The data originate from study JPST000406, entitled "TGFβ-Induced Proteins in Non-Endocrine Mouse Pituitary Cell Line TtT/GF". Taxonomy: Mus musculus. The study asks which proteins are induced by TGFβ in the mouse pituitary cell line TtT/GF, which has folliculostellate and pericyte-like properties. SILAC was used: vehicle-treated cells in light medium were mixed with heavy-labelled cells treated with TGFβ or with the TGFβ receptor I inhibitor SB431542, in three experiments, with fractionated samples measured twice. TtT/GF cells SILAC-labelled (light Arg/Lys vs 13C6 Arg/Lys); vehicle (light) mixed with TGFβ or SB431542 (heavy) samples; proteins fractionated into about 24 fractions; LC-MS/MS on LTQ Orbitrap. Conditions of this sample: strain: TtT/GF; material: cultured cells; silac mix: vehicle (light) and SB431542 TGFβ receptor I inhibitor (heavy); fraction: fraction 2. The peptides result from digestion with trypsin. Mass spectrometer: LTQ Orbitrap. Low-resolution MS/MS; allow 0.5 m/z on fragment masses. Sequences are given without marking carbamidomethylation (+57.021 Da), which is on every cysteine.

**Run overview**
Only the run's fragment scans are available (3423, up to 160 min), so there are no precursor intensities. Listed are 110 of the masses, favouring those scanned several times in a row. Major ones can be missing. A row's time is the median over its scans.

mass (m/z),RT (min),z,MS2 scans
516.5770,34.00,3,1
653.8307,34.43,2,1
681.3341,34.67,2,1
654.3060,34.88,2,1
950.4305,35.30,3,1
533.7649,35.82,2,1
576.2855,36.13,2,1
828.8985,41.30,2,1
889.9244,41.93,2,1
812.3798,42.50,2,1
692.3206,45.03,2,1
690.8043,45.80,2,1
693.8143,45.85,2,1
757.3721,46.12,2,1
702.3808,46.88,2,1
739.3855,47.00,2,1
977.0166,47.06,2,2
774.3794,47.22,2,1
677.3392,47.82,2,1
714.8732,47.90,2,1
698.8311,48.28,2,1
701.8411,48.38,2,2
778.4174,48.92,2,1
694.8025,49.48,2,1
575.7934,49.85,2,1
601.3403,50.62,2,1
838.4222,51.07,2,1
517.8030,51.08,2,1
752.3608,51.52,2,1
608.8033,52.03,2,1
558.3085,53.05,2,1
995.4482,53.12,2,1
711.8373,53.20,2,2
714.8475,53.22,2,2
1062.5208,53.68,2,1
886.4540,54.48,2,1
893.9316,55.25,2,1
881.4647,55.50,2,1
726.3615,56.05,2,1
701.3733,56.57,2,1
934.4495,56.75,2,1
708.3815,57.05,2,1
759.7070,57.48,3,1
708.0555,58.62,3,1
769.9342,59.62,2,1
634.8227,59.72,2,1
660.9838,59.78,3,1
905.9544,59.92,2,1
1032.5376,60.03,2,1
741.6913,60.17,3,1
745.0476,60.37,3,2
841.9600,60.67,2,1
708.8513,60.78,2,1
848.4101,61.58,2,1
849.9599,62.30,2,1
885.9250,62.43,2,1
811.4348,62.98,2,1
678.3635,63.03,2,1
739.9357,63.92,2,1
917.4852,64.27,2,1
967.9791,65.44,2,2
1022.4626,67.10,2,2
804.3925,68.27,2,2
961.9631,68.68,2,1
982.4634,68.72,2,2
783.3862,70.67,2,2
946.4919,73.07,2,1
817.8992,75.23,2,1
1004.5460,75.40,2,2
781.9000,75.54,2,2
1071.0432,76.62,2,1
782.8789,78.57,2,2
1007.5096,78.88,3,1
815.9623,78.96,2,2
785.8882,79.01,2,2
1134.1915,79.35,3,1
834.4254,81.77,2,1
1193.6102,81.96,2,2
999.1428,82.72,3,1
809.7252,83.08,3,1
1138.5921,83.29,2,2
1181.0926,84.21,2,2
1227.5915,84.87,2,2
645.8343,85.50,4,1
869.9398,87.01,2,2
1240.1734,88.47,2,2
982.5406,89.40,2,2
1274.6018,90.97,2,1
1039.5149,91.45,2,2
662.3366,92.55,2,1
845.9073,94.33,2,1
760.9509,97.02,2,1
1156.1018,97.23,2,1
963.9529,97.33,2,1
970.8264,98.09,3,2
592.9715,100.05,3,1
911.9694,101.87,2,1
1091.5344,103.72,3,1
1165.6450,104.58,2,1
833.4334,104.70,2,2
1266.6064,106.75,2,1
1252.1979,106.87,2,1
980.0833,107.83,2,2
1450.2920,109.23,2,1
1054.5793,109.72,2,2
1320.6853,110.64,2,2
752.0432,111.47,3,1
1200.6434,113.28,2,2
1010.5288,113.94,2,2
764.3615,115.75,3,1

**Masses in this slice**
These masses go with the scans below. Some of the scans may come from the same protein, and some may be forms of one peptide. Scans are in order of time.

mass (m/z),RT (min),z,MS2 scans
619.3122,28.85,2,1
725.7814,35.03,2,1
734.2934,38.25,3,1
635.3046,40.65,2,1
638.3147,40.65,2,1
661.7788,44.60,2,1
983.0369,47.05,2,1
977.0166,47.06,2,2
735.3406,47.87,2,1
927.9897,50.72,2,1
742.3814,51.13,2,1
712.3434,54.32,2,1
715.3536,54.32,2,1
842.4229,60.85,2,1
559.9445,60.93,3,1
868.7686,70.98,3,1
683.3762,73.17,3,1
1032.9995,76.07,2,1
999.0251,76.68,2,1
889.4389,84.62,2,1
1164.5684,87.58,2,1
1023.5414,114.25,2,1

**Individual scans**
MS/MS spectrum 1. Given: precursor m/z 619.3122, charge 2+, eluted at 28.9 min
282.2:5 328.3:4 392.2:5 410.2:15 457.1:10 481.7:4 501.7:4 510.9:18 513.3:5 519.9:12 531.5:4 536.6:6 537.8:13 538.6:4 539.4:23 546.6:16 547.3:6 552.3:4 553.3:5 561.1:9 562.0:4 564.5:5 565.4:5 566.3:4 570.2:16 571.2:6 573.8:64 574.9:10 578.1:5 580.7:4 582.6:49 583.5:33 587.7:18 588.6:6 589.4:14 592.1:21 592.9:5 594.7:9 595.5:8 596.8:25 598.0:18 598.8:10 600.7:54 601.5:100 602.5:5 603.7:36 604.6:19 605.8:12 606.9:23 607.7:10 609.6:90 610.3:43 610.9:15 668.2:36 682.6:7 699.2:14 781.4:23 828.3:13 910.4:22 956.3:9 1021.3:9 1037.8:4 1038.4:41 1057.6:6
Interpretation: AQQELEEQTR[+6.0201] [very high]
Fragment annotation:
282.2: y2
328.3: b3
392.2: y3-18
410.2: y3
457.1: b4
519.9: y8(2+)
539.4: y4
552.3: b5-18
553.3: b5-17
570.2: b5
571.2: b5 isotope
610.3: prec-18(2+)
668.2: y5
699.2: b6
781.4: y6
828.3: b7
910.4: y7
956.3: b8
1021.3: y8-17
1038.4: y8
1057.6: b9

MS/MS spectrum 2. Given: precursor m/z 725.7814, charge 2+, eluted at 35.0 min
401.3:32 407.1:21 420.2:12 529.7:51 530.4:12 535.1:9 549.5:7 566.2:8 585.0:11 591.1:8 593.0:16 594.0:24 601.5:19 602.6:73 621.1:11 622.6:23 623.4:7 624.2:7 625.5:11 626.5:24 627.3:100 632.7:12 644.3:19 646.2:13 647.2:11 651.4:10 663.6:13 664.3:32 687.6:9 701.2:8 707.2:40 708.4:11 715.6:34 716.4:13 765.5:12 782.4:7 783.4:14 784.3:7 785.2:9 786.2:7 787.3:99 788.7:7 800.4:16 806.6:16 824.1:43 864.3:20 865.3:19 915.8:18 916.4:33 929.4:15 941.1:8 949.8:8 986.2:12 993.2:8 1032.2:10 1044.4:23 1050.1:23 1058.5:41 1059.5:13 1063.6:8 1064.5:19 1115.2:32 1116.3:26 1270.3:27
Interpretation: MDCQECPEGYR[+6.0201] [very high]
Fragment annotation:
401.3: y3
407.1: b3
530.4: y4
535.1: b4
602.6: y9(2+)
627.3: y5
646.2: b5-18
664.3: b5
787.3: y6
824.1: b6
916.4: y7
1032.2: b8-18
1044.4: y8
1050.1: b8
1270.3: b10

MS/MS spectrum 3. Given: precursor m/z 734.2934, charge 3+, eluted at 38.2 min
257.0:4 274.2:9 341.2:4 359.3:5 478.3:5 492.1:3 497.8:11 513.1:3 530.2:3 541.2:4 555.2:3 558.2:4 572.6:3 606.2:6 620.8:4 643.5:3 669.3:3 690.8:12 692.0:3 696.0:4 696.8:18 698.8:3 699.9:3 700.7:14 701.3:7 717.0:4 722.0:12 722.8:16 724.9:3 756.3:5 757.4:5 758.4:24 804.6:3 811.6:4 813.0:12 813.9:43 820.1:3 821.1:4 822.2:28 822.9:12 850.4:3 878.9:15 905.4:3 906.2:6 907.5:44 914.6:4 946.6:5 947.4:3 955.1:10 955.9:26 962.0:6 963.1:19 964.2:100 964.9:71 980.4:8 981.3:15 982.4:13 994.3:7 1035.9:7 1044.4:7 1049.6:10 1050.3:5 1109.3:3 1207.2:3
Interpretation: LCNGIQDCMDGSDEGAHCR[+6.0201] [very high]
Fragment annotation:
274.2: b2
341.2: y2
478.3: y3
497.8: y9(2+)
555.2: y10(2+)
558.2: b5
606.2: y5
620.8: y11(2+)
669.3: b6-17
690.8: y18-18(3+)
696.8: y18(3+)
700.7: y12(2+)
758.4: y13(2+)
822.2: y14(2+)
850.4: y7
878.9: y15(2+)
907.5: y16(2+)
964.2: y17(2+)
994.3: y9
1044.4: y18(2+)
1109.3: y10

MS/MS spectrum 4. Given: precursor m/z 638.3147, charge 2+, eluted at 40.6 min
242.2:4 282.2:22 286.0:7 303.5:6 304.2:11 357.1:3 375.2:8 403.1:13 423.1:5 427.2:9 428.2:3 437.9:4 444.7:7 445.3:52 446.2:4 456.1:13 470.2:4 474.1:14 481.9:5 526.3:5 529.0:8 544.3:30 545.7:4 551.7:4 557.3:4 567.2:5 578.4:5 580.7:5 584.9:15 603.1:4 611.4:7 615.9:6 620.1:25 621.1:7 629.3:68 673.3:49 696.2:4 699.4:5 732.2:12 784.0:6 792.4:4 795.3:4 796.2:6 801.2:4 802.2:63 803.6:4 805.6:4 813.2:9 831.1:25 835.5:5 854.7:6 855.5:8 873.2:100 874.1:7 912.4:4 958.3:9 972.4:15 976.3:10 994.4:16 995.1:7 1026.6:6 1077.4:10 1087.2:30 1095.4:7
Interpretation: STDVAEEVYTR[+6.0201] [very high]
Fragment annotation:
282.2: y2
286.0: b3-18
304.2: b3
375.2: a4
403.1: b4
427.2: y3-18
445.3: y3
456.1: b5-18
474.1: b5
526.3: y4-18
544.3: y4
603.1: b6
629.3: prec-18(2+)
673.3: y5
732.2: b7
802.2: y6
813.2: b8-18
831.1: b8
855.5: y7-18
873.2: y7
874.1: y7 isotope
972.4: y8
976.3: b9-18
994.4: b9
1077.4: b10-18
1087.2: y9
1095.4: b10

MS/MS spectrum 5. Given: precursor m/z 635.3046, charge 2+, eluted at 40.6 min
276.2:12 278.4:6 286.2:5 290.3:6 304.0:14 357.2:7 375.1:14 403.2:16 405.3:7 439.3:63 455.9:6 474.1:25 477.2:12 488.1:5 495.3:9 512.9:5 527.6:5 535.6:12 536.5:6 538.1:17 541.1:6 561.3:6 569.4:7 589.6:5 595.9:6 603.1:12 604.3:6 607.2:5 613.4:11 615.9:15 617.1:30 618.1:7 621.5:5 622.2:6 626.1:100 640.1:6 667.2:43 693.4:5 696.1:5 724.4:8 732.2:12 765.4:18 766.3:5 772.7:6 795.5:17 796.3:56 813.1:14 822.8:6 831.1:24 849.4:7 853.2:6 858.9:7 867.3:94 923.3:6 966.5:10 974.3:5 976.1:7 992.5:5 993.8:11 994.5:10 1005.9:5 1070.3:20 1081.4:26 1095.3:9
Compared with scan 4, this peptide measures about 6.02 Da lighter. The peaks in common include that scan's b3, b4, b5, b6, b7, b9 and b10. Shifted by that mass: that scan's y3 to 439.3, y4 to 538.1, y5 to 667.2, y6 to 796.3, y7 to 867.3.
Interpretation: STDVAEEVYTR [very high]
Fragment annotation:
304.0: b3
375.1: a4
403.2: b4
439.3: y3
474.1: b5
538.1: y4
603.1: b6
626.1: prec-18(2+)
667.2: y5
732.2: b7
796.3: y6
867.3: y7
966.5: y8
994.5: b9
1081.4: y9
1095.3: b10

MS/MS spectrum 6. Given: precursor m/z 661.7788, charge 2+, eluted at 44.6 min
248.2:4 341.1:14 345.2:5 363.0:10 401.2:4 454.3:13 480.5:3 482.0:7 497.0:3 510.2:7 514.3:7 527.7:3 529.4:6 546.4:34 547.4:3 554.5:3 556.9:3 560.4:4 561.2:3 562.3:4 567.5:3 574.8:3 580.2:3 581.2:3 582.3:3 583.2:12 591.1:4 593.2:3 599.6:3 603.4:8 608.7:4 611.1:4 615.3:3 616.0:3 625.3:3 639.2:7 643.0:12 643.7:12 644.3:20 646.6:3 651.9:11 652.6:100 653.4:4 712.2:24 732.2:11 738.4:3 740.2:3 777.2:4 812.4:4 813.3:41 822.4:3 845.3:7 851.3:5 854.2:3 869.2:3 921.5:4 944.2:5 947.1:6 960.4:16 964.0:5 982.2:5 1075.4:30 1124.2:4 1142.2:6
Interpretation: CSDFTEEICR[+6.0201] [very high]
Fragment annotation:
341.1: y2
363.0: b3
454.3: y3
510.2: b4
583.2: y4
593.2: b5-18
611.1: b5
652.6: prec-18(2+)
712.2: y5
740.2: b6
813.3: y6
851.3: b7-18
869.2: b7
960.4: y7
1075.4: y8

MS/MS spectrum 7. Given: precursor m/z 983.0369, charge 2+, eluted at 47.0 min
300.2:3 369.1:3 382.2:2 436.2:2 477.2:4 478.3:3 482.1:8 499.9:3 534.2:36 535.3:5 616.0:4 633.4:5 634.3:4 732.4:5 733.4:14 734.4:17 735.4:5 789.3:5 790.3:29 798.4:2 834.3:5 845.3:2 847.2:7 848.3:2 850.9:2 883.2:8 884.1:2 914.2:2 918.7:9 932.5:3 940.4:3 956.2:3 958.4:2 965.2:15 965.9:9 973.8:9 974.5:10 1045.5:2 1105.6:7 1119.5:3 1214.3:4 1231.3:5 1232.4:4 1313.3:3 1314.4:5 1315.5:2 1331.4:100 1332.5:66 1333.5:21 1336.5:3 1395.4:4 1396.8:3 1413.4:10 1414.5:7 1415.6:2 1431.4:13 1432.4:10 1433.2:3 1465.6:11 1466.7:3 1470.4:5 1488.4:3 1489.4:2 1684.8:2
Interpretation: EAGELK[+6.0201]PEEEITVGPVQK[+6.0201] [very high]
Fragment annotation:
369.1: b4-18
477.2: y4
482.1: b5-18
499.9: b5
534.2: y5
535.3: y5 isotope
633.4: y6
733.4: y13(2+)
734.4: y7
735.4: y7 isotope
790.3: y14(2+)
847.2: y8
848.3: y8 isotope
918.7: y17(2+)
958.4: y9-18
973.8: prec-18(2+)
1105.6: y10
1214.3: b11-17
1231.3: b11
1232.4: b11 isotope
1331.4: y12
1413.4: b13-18
1431.4: b13
1432.4: b13 isotope
1465.6: y13
1466.7: y13 isotope
1470.4: b14-18
1684.8: b16

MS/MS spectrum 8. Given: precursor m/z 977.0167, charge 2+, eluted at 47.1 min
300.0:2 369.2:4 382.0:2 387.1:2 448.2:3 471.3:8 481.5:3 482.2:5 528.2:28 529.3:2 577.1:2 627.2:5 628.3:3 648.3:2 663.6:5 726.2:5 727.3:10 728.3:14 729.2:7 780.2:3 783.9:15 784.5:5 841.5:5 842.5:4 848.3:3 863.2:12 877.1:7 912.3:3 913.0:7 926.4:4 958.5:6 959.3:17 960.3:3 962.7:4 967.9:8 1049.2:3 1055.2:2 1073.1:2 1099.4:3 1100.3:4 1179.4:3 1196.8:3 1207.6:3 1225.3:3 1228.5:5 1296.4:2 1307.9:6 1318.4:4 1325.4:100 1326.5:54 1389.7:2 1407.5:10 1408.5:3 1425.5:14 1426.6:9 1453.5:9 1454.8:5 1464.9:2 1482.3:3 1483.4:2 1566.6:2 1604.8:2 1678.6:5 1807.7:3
Compared with scan 7, this peptide measures about 12.04 Da lighter. Shifted by that mass, divided by the ion's charge: that scan's y13 to 1453.5, y13(2+) to 727.3, y14(2+) to 783.9, y17(2+) to 912.3.
Interpretation: EAGELKPEEEITVGPVQK [very high]
Fragment annotation:
387.1: b4
471.3: y4
482.2: b5-18
528.2: y5
529.3: y5 isotope
627.2: y6
727.3: y13(2+)
728.3: y7
729.2: y7 isotope
783.9: y14(2+)
841.5: y8
848.3: y15(2+)
877.1: y16(2+)
912.3: y17(2+)
967.9: prec-18(2+)
1099.4: y10
1207.6: b11-18
1225.3: b11
1228.5: y11
1325.4: y12
1407.5: b13-18
1425.5: b13
1426.6: b13 isotope
1453.5: y13
1566.6: y14
1678.6: b16

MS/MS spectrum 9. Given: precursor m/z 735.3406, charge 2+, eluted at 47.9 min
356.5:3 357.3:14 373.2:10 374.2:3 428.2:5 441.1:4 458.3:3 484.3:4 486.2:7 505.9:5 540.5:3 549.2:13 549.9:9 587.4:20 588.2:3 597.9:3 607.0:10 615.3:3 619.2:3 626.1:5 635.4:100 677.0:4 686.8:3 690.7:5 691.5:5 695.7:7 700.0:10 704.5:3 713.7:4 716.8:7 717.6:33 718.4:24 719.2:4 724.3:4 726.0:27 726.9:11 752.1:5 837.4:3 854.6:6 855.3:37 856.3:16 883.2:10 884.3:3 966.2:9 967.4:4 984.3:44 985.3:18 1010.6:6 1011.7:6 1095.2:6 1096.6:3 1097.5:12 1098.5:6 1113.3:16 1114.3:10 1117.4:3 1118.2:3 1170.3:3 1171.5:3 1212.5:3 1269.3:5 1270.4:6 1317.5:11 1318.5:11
Interpretation: AEGDIEHMTEGFK[+6.0201] [very high]
Fragment annotation:
357.3: y3
373.2: b4
374.2: b4 isotope
428.2: y7(2+)
458.3: a5
549.2: y9(2+)
587.4: y5
588.2: y5 isotope
607.0: y10(2+)
615.3: b6
635.4: y11(2+)
700.0: y12(2+)
724.3: a7
726.0: prec-18(2+)
752.1: b7
837.4: y7-18
855.3: y7
856.3: y7 isotope
883.2: b8
884.3: b8 isotope
966.2: b9-18 or y8-18
984.3: y8 or b9
1097.5: y9
1098.5: y9 isotope
1113.3: b10
1114.3: b10 isotope
1170.3: b11
1212.5: y10
1317.5: b12

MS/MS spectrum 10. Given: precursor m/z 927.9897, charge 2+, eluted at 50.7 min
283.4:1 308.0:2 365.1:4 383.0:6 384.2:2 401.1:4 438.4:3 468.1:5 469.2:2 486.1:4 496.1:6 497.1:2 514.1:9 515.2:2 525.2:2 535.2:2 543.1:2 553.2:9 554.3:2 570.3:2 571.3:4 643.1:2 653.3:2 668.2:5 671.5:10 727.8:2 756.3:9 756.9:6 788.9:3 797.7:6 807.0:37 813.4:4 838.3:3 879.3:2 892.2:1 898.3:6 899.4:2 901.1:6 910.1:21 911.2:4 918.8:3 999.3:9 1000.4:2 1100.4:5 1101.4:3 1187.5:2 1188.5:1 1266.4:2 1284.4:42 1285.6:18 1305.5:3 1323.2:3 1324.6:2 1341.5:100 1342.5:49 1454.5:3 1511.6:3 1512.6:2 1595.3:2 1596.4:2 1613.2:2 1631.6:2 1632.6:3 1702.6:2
Interpretation: EITGIGPSTTTETETIAK[+6.0201] [very high]
Fragment annotation:
383.0: b4-18
401.1: b4
486.1: a5
496.1: b5-18
514.1: b5
515.2: b5 isotope
553.2: b6-18
554.3: b6-18 isotope
571.3: b6
671.5: y13(2+)
727.8: y14(2+)
756.3: y15(2+)
807.0: y16(2+)
838.3: b9-18
898.3: y8
899.4: y8 isotope
918.8: prec-18(2+)
999.3: y9
1000.4: y9 isotope
1100.4: y10
1101.4: y10 isotope
1266.4: y12-18
1284.4: y12
1285.6: y12 isotope
1341.5: y13
1342.5: y13 isotope
1454.5: y14
1511.6: y15
1512.6: y15 isotope
1631.6: b16
1702.6: b17

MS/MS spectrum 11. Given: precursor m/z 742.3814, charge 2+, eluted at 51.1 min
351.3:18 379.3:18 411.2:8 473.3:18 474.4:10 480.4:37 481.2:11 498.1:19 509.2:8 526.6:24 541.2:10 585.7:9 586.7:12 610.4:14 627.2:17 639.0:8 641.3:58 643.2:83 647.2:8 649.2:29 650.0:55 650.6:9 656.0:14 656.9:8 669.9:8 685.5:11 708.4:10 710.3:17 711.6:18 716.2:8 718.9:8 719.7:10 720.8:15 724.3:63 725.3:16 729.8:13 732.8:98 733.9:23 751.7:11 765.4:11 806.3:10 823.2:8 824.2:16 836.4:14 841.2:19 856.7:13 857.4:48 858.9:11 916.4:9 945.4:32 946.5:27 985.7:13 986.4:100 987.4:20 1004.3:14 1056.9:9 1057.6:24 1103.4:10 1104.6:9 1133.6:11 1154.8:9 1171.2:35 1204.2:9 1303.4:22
Interpretation: LAQNAEDVYEAVR[+6.0201] [very high]
Fragment annotation:
351.3: y3
480.4: y4
498.1: b5
627.2: b6
641.3: y11-18(2+)
643.2: y5
650.0: y11(2+)
724.3: b7-18 or y6-18
823.2: b8-18
824.2: b8-17
841.2: b8
857.4: y7
986.4: y8
987.4: y8 isotope
1004.3: b9
1057.6: y9
1133.6: b10
1171.2: y10
1303.4: b12

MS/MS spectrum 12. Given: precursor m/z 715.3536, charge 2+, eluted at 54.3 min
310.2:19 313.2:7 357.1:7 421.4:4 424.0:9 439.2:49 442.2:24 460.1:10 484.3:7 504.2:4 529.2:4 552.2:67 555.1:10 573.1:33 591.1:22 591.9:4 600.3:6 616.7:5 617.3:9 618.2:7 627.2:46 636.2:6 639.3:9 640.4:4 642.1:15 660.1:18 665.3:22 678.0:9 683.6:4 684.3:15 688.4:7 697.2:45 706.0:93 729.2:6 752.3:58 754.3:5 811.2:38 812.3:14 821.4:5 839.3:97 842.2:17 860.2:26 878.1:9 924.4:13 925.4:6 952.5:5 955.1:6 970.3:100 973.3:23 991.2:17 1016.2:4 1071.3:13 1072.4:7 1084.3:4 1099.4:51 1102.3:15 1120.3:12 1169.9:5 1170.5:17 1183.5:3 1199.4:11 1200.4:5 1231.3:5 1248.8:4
Interpretation: TGTAEMSSILEER[+6.0201] [very high]
Fragment annotation:
310.2: y2
313.2: b4-18
439.2: y3
442.2: b5-18
460.1: b5
552.2: y4
573.1: b6-18
591.1: b6
636.2: y11(2+)
660.1: b7-18
665.3: y5
678.0: b7
706.0: prec-18(2+)
752.3: y6
821.4: y7-18
839.3: y7
860.2: b9-18
878.1: b9
952.5: y8-18
970.3: y8
973.3: b10-18
991.2: b10
1099.4: y9
1102.3: b11-18
1120.3: b11
1170.5: y10

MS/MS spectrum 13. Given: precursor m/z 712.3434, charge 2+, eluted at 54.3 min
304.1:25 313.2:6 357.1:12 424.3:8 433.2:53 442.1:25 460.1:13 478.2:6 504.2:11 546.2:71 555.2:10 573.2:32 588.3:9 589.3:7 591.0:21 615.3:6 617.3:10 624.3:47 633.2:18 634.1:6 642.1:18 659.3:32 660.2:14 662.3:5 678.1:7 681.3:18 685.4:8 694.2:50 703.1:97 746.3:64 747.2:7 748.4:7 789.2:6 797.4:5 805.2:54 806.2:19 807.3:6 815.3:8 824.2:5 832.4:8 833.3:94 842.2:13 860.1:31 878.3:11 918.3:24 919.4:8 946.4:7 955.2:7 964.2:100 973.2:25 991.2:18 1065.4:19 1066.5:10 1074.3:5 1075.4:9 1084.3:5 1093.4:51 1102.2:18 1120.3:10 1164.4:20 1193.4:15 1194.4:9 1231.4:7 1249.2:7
Relative to scan 12, this peptide measures about 6.02 Da lighter. Shared peaks include that scan's b5, b6, b7, b9, b10 and b11. Moved by the same mass: that scan's y2 to 304.1, y3 to 433.2, y4 to 546.2, y5 to 659.3, y6 to 746.3.
Interpretation: TGTAEMSSILEER [very high]
Fragment annotation:
304.1: y2
433.2: y3
442.1: b5-18
460.1: b5
546.2: y4
591.0: b6
633.2: y11(2+)
659.3: y5
660.2: y5 isotope
678.1: b7
703.1: prec-18(2+)
746.3: y6
815.3: y7-18
833.3: y7
878.3: b9
946.4: y8-18
964.2: y8
991.2: b10
1075.4: y9-18
1093.4: y9
1120.3: b11
1164.4: y10
1231.4: b12-18

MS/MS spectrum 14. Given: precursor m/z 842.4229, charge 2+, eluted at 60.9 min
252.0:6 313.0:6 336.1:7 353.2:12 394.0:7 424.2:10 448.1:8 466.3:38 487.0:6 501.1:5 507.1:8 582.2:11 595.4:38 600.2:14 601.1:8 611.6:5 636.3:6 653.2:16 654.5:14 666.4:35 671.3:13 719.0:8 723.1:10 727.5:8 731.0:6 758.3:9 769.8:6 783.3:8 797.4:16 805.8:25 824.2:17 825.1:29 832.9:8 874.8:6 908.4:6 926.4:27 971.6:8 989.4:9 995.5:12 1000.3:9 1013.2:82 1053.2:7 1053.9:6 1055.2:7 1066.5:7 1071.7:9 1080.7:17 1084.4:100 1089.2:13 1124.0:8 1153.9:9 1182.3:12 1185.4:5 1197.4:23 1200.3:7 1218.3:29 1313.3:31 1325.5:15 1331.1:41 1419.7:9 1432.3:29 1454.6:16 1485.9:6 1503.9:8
Interpretation: TQEQLASEMAELTAR[+6.0201] [very high]
Fragment annotation:
252.0: y2
336.1: y3-17
353.2: y3
448.1: y4-18
466.3: y4
487.0: b4
507.1: y9(2+)
582.2: b5-18
595.4: y5
600.2: b5
653.2: b6-18
654.5: y12-18(2+) or b6-17
666.4: y6
671.3: b6
758.3: b7
797.4: y7
908.4: y8-18
926.4: y8
1000.3: b9-18
1013.2: y9
1066.5: y10-18
1084.4: y10
1089.2: b10
1197.4: y11
1200.3: b11-18
1218.3: b11
1325.5: y12
1454.6: y13

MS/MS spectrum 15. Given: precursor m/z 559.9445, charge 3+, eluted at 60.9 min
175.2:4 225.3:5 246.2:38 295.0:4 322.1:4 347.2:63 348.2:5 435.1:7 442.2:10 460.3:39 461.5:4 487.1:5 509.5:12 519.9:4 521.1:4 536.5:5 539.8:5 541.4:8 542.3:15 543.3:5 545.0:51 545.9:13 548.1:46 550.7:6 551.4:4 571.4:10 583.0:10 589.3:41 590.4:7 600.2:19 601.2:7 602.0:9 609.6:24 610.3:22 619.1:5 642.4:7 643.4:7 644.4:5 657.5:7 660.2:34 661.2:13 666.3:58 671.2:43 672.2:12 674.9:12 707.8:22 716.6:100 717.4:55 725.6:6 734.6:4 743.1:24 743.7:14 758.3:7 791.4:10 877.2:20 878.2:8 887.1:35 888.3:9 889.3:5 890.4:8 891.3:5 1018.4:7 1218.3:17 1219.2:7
Compared with scan 14, this peptide measures about 6.02 Da lighter. Shared peaks include scan 14's b4, b5, b6, b7 and b11. Shifted by that mass: scan 14's y2 to 246.2, y3 to 347.2, y4 to 460.3, y5 to 589.3, y6 to 660.2.
Interpretation: TQEQLASEMAELTAR [very high]
Fragment annotation:
175.2: y1
246.2: y2
347.2: y3
435.1: b8-18(2+)
442.2: y4-18
460.3: y4
461.5: y4 isotope
487.1: b4
509.5: b9(2+)
539.8: y10(2+)
545.0: b10(2+)
583.0: b5-17
589.3: y5
590.4: y5 isotope
600.2: b5
601.2: b5 isotope
609.6: b11(2+)
642.4: y6-18
660.2: y6
661.2: y6 isotope
666.3: b12(2+)
671.2: b6
672.2: b6 isotope
707.8: b13-18(2+)
716.6: b13(2+)
743.1: b14-18(2+)
758.3: b7
791.4: y7
887.1: b8
888.3: b8 isotope
1018.4: b9
1218.3: b11
1219.2: b11 isotope

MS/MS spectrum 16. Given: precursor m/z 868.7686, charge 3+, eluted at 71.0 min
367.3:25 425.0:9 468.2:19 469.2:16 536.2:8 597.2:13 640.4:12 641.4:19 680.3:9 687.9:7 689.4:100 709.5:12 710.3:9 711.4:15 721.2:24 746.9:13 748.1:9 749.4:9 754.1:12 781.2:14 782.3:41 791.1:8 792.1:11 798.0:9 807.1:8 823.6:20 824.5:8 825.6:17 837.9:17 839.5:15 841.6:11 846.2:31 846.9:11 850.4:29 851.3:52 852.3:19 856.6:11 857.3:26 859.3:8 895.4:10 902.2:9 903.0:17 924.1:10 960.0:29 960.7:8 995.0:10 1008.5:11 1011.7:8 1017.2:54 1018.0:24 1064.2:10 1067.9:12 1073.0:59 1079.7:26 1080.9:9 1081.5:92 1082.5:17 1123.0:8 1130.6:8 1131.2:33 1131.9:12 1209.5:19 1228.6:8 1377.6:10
Interpretation: ETLVQDNIQWPTGLAVDYHNER[+6.0201] [very high]
Fragment annotation:
689.4: y12(2+)
782.3: y13(2+)
839.5: y6
846.2: y14(2+)
895.4: b8-18
903.0: y15(2+)
960.0: y16(2+)
1017.2: y17(2+)
1081.5: y18(2+)
1131.2: y19(2+)
1377.6: y12

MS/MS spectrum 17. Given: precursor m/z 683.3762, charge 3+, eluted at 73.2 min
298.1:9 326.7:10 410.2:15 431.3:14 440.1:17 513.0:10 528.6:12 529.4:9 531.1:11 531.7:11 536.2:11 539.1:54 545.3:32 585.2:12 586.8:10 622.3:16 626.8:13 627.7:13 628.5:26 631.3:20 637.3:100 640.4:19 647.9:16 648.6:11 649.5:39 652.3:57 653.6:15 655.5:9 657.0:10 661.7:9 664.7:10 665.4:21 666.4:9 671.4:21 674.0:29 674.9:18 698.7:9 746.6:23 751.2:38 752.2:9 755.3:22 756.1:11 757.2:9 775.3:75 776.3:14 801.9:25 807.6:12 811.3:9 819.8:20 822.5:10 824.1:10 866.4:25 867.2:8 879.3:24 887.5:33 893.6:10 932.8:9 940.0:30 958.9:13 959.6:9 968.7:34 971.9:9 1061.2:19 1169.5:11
Interpretation: K[+6.0201]LDPDSIPSPIQVIENDR[+6.0201] [high]
Fragment annotation:
326.7: y5(2+)
440.1: y7(2+)
528.6: b10(2+)
539.1: y4
545.3: y9(2+)
585.2: b11(2+)
637.3: y11(2+)
649.5: b12(2+)
652.3: y5
698.7: b13(2+)
751.2: y6
752.2: y6 isotope
755.3: b14(2+)
775.3: b7
776.3: b7 isotope
819.8: b15(2+)
879.3: y7
1169.5: b11

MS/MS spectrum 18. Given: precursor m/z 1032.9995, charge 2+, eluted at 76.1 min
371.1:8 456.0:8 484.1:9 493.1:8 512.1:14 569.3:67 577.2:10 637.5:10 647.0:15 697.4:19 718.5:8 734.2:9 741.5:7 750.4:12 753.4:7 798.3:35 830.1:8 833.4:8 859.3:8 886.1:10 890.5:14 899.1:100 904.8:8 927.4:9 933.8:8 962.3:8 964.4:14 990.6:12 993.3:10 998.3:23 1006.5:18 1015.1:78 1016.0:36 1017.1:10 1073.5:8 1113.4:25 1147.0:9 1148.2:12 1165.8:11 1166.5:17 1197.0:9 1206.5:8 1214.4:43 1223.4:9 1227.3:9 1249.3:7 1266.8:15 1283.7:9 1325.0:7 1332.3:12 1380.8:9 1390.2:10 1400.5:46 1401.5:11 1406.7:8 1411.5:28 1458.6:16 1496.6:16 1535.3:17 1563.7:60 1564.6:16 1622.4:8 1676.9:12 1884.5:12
Interpretation: EQMIYWTDVTTQGSMIR[+6.0201] [very high]
Fragment annotation:
371.1: b3-18
484.1: b4-18
512.1: y4
569.3: y5
647.0: b5-18
697.4: y6
798.3: y7
899.1: y8
904.8: y15(2+)
998.3: y9
1113.4: y10
1148.2: b9-18
1166.5: b9
1214.4: y11
1249.3: b10-18
1400.5: y12
1401.5: y12 isotope
1496.6: b12
1563.7: y13
1564.6: y13 isotope
1622.4: b14-18
1676.9: y14
1884.5: b16

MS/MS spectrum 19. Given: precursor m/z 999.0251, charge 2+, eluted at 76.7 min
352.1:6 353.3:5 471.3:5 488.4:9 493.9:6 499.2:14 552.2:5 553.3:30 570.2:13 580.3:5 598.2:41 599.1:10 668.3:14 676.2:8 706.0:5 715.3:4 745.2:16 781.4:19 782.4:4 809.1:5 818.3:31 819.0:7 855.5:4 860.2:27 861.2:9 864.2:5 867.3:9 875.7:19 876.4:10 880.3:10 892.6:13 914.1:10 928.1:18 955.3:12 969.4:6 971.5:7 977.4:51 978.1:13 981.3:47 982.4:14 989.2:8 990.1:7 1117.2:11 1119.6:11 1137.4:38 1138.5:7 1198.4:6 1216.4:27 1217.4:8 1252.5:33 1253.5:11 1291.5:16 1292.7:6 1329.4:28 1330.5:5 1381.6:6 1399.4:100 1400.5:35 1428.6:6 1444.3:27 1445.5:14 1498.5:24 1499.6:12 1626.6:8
Interpretation: FVDHVFDEQVIDSLTVK[+6.0201] [very high]
Fragment annotation:
499.2: b4
553.3: y5
570.2: a5
580.3: b5-18
598.2: b5
599.1: b5 isotope
668.3: y6
745.2: b6
781.4: y7
782.4: y7 isotope
818.3: y14(2+)
860.2: b7
861.2: b7 isotope
875.7: y15(2+)
880.3: y8
989.2: b8
1117.2: b9
1119.6: y10-18
1137.4: y10
1138.5: y10 isotope
1198.4: b10-18
1216.4: b10
1217.4: b10 isotope
1252.5: y11
1253.5: y11 isotope
1329.4: b11
1330.5: b11 isotope
1381.6: y12-18
1399.4: y12
1400.5: y12 isotope
1444.3: b12
1445.5: b12 isotope
1498.5: y13
1499.6: y13 isotope
1626.6: b14-18

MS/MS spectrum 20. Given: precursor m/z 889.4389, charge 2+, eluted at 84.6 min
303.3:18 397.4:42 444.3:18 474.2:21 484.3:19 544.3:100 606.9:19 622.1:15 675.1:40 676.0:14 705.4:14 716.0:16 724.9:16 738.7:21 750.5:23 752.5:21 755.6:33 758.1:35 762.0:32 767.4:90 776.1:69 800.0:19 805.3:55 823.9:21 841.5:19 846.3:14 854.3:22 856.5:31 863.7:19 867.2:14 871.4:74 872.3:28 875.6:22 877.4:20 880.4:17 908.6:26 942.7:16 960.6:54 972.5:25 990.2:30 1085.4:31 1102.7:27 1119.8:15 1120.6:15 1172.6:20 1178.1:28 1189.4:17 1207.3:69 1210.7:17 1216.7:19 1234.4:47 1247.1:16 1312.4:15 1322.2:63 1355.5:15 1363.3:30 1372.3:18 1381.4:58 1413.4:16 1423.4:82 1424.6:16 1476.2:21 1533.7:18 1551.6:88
Interpretation: IIGATDSCGDLMFLMK[+6.0201] [very high]
Fragment annotation:
397.4: y3
544.3: y4
675.1: y5
676.0: y5 isotope
776.1: y14(2+)
880.4: prec-18(2+)
960.6: y8
990.2: b10
1189.4: y10-18
1207.3: y10
1234.4: b12
1322.2: y11
1381.4: b13
1423.4: y12
1424.6: y12 isotope
1551.6: y14

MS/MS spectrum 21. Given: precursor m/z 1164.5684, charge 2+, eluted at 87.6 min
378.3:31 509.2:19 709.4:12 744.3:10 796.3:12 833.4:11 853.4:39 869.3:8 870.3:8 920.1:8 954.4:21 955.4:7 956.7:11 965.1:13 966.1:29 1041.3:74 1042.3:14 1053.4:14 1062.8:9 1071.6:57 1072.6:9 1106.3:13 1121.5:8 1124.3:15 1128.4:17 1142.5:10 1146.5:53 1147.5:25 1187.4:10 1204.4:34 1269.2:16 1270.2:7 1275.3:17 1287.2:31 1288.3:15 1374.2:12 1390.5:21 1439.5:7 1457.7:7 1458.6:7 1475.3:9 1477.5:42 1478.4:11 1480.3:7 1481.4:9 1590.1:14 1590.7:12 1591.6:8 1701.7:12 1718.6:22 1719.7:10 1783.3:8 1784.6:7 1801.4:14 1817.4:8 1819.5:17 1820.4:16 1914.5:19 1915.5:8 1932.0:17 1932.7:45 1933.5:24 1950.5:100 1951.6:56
Interpretation: EFSFVQLSDAYSTGSSLMPQK[+6.0201] [very high]
Fragment annotation:
378.3: y3
509.2: y4
709.4: y6
796.3: y7
833.4: b7-18
853.4: y8
920.1: b8-18
954.4: y9
955.4: y9 isotope
1041.3: y10
1042.3: y10 isotope
1053.4: b9
1106.3: b10-18
1124.3: b10
1187.4: y11-17
1204.4: y11
1269.2: b11-18
1270.2: b11-18 isotope
1275.3: y12
1287.2: b11
1288.3: b11 isotope
1374.2: b12
1390.5: y13
1457.7: b13-18
1458.6: b13-18 isotope
1475.3: b13
1477.5: y14
1478.4: y14 isotope
1590.7: y15
1591.6: y15 isotope
1701.7: y16-17
1718.6: y16
1719.7: y16 isotope
1819.5: b17
1820.4: b17 isotope
1932.7: b18-18
1950.5: b18
1951.6: b18 isotope

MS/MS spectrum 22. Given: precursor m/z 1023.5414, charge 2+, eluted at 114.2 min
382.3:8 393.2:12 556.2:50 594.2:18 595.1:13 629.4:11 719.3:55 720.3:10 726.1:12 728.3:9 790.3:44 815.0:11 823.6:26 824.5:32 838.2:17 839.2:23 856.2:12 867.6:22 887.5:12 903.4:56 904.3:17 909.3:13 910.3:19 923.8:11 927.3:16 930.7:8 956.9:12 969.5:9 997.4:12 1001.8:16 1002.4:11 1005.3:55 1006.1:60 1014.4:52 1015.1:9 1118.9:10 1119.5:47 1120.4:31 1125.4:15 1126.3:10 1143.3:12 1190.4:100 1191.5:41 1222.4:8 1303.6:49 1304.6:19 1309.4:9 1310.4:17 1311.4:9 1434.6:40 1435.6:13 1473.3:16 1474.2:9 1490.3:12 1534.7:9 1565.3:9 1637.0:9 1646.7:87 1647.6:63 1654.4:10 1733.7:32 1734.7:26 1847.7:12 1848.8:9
Interpretation: QALSPDMLATDLAYYLVR[+6.0201] [very high]
Fragment annotation:
393.2: y3
556.2: y4
594.2: b6-18
719.3: y5
720.3: y5 isotope
726.1: b7-17
790.3: y6
839.2: b8-17
856.2: b8
867.6: y15(2+)
903.4: y7
904.3: y7 isotope
909.3: b9-18
910.3: b9-17
923.8: y16(2+)
927.3: b9
1014.4: prec-18(2+)
1119.5: y9
1120.4: y9 isotope
1125.4: b11-18
1126.3: b11-18 isotope
1143.3: b11
1190.4: y10
1191.5: y10 isotope
1303.6: y11
1304.6: y11 isotope
1310.4: b13-17
1311.4: b13-17 isotope
1434.6: y12
1435.6: y12 isotope
1646.7: y14
1647.6: y14 isotope
1733.7: y15
1734.7: y15 isotope

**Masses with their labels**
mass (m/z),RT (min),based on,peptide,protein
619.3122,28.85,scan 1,AQQELEEQTR[+6.0201],Msn
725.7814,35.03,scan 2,MDCQECPEGYR[+6.0201],Flna
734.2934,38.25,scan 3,LCNGIQDCMDGSDEGAHCR[+6.0201],Lrp1
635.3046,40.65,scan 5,STDVAEEVYTR,Gda
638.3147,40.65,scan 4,STDVAEEVYTR[+6.0201],Gda
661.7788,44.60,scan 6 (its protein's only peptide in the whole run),CSDFTEEICR[+6.0201],Idh3a (rests on one peptide)
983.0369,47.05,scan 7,EAGELK[+6.0201]PEEEITVGPVQK[+6.0201],Copb1
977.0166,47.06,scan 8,EAGELKPEEEITVGPVQK,Copb1
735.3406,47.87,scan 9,AEGDIEHMTEGFK[+6.0201],Atxn10
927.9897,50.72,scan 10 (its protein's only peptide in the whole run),EITGIGPSTTTETETIAK[+6.0201],Vps26a (rests on one peptide)
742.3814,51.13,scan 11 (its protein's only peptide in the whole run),LAQNAEDVYEAVR[+6.0201],Htra2 (rests on one peptide)
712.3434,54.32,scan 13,TGTAEMSSILEER,Atp5f1a
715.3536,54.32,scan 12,TGTAEMSSILEER[+6.0201],Atp5f1a
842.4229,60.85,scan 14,TQEQLASEMAELTAR[+6.0201],Msn
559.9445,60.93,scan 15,TQEQLASEMAELTAR,Msn
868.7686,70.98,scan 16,ETLVQDNIQWPTGLAVDYHNER[+6.0201],Lrp1
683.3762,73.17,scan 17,K[+6.0201]LDPDSIPSPIQVIENDR[+6.0201],Sec24d
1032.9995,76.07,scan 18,EQMIYWTDVTTQGSMIR[+6.0201],Lrp1
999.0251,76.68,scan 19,FVDHVFDEQVIDSLTVK[+6.0201],Rpn1
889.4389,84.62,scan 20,IIGATDSCGDLMFLMK[+6.0201],Cbx5
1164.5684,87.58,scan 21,EFSFVQLSDAYSTGSSLMPQK[+6.0201],Asl
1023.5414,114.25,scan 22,QALSPDMLATDLAYYLVR[+6.0201],Asl

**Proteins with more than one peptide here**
- Scans 1, 14 and 15: 2 peptides of Moesin (Msn, P26041). These scans cover residues 361-370 and 413-427 of its 577 residues.
- Scans 3, 16 and 18: 3 peptides of Prolow-density lipoprotein receptor-related protein 1 (Lrp1, Q91ZX7). These scans cover residues 92-110, 3069-3085 and 4038-4059 of its 4545 residues.
- Scans 21 and 22: 2 peptides of Argininosuccinate lyase (Asl, Q91YI0). These scans cover residues 267-287 and 362-379 of its 464 residues.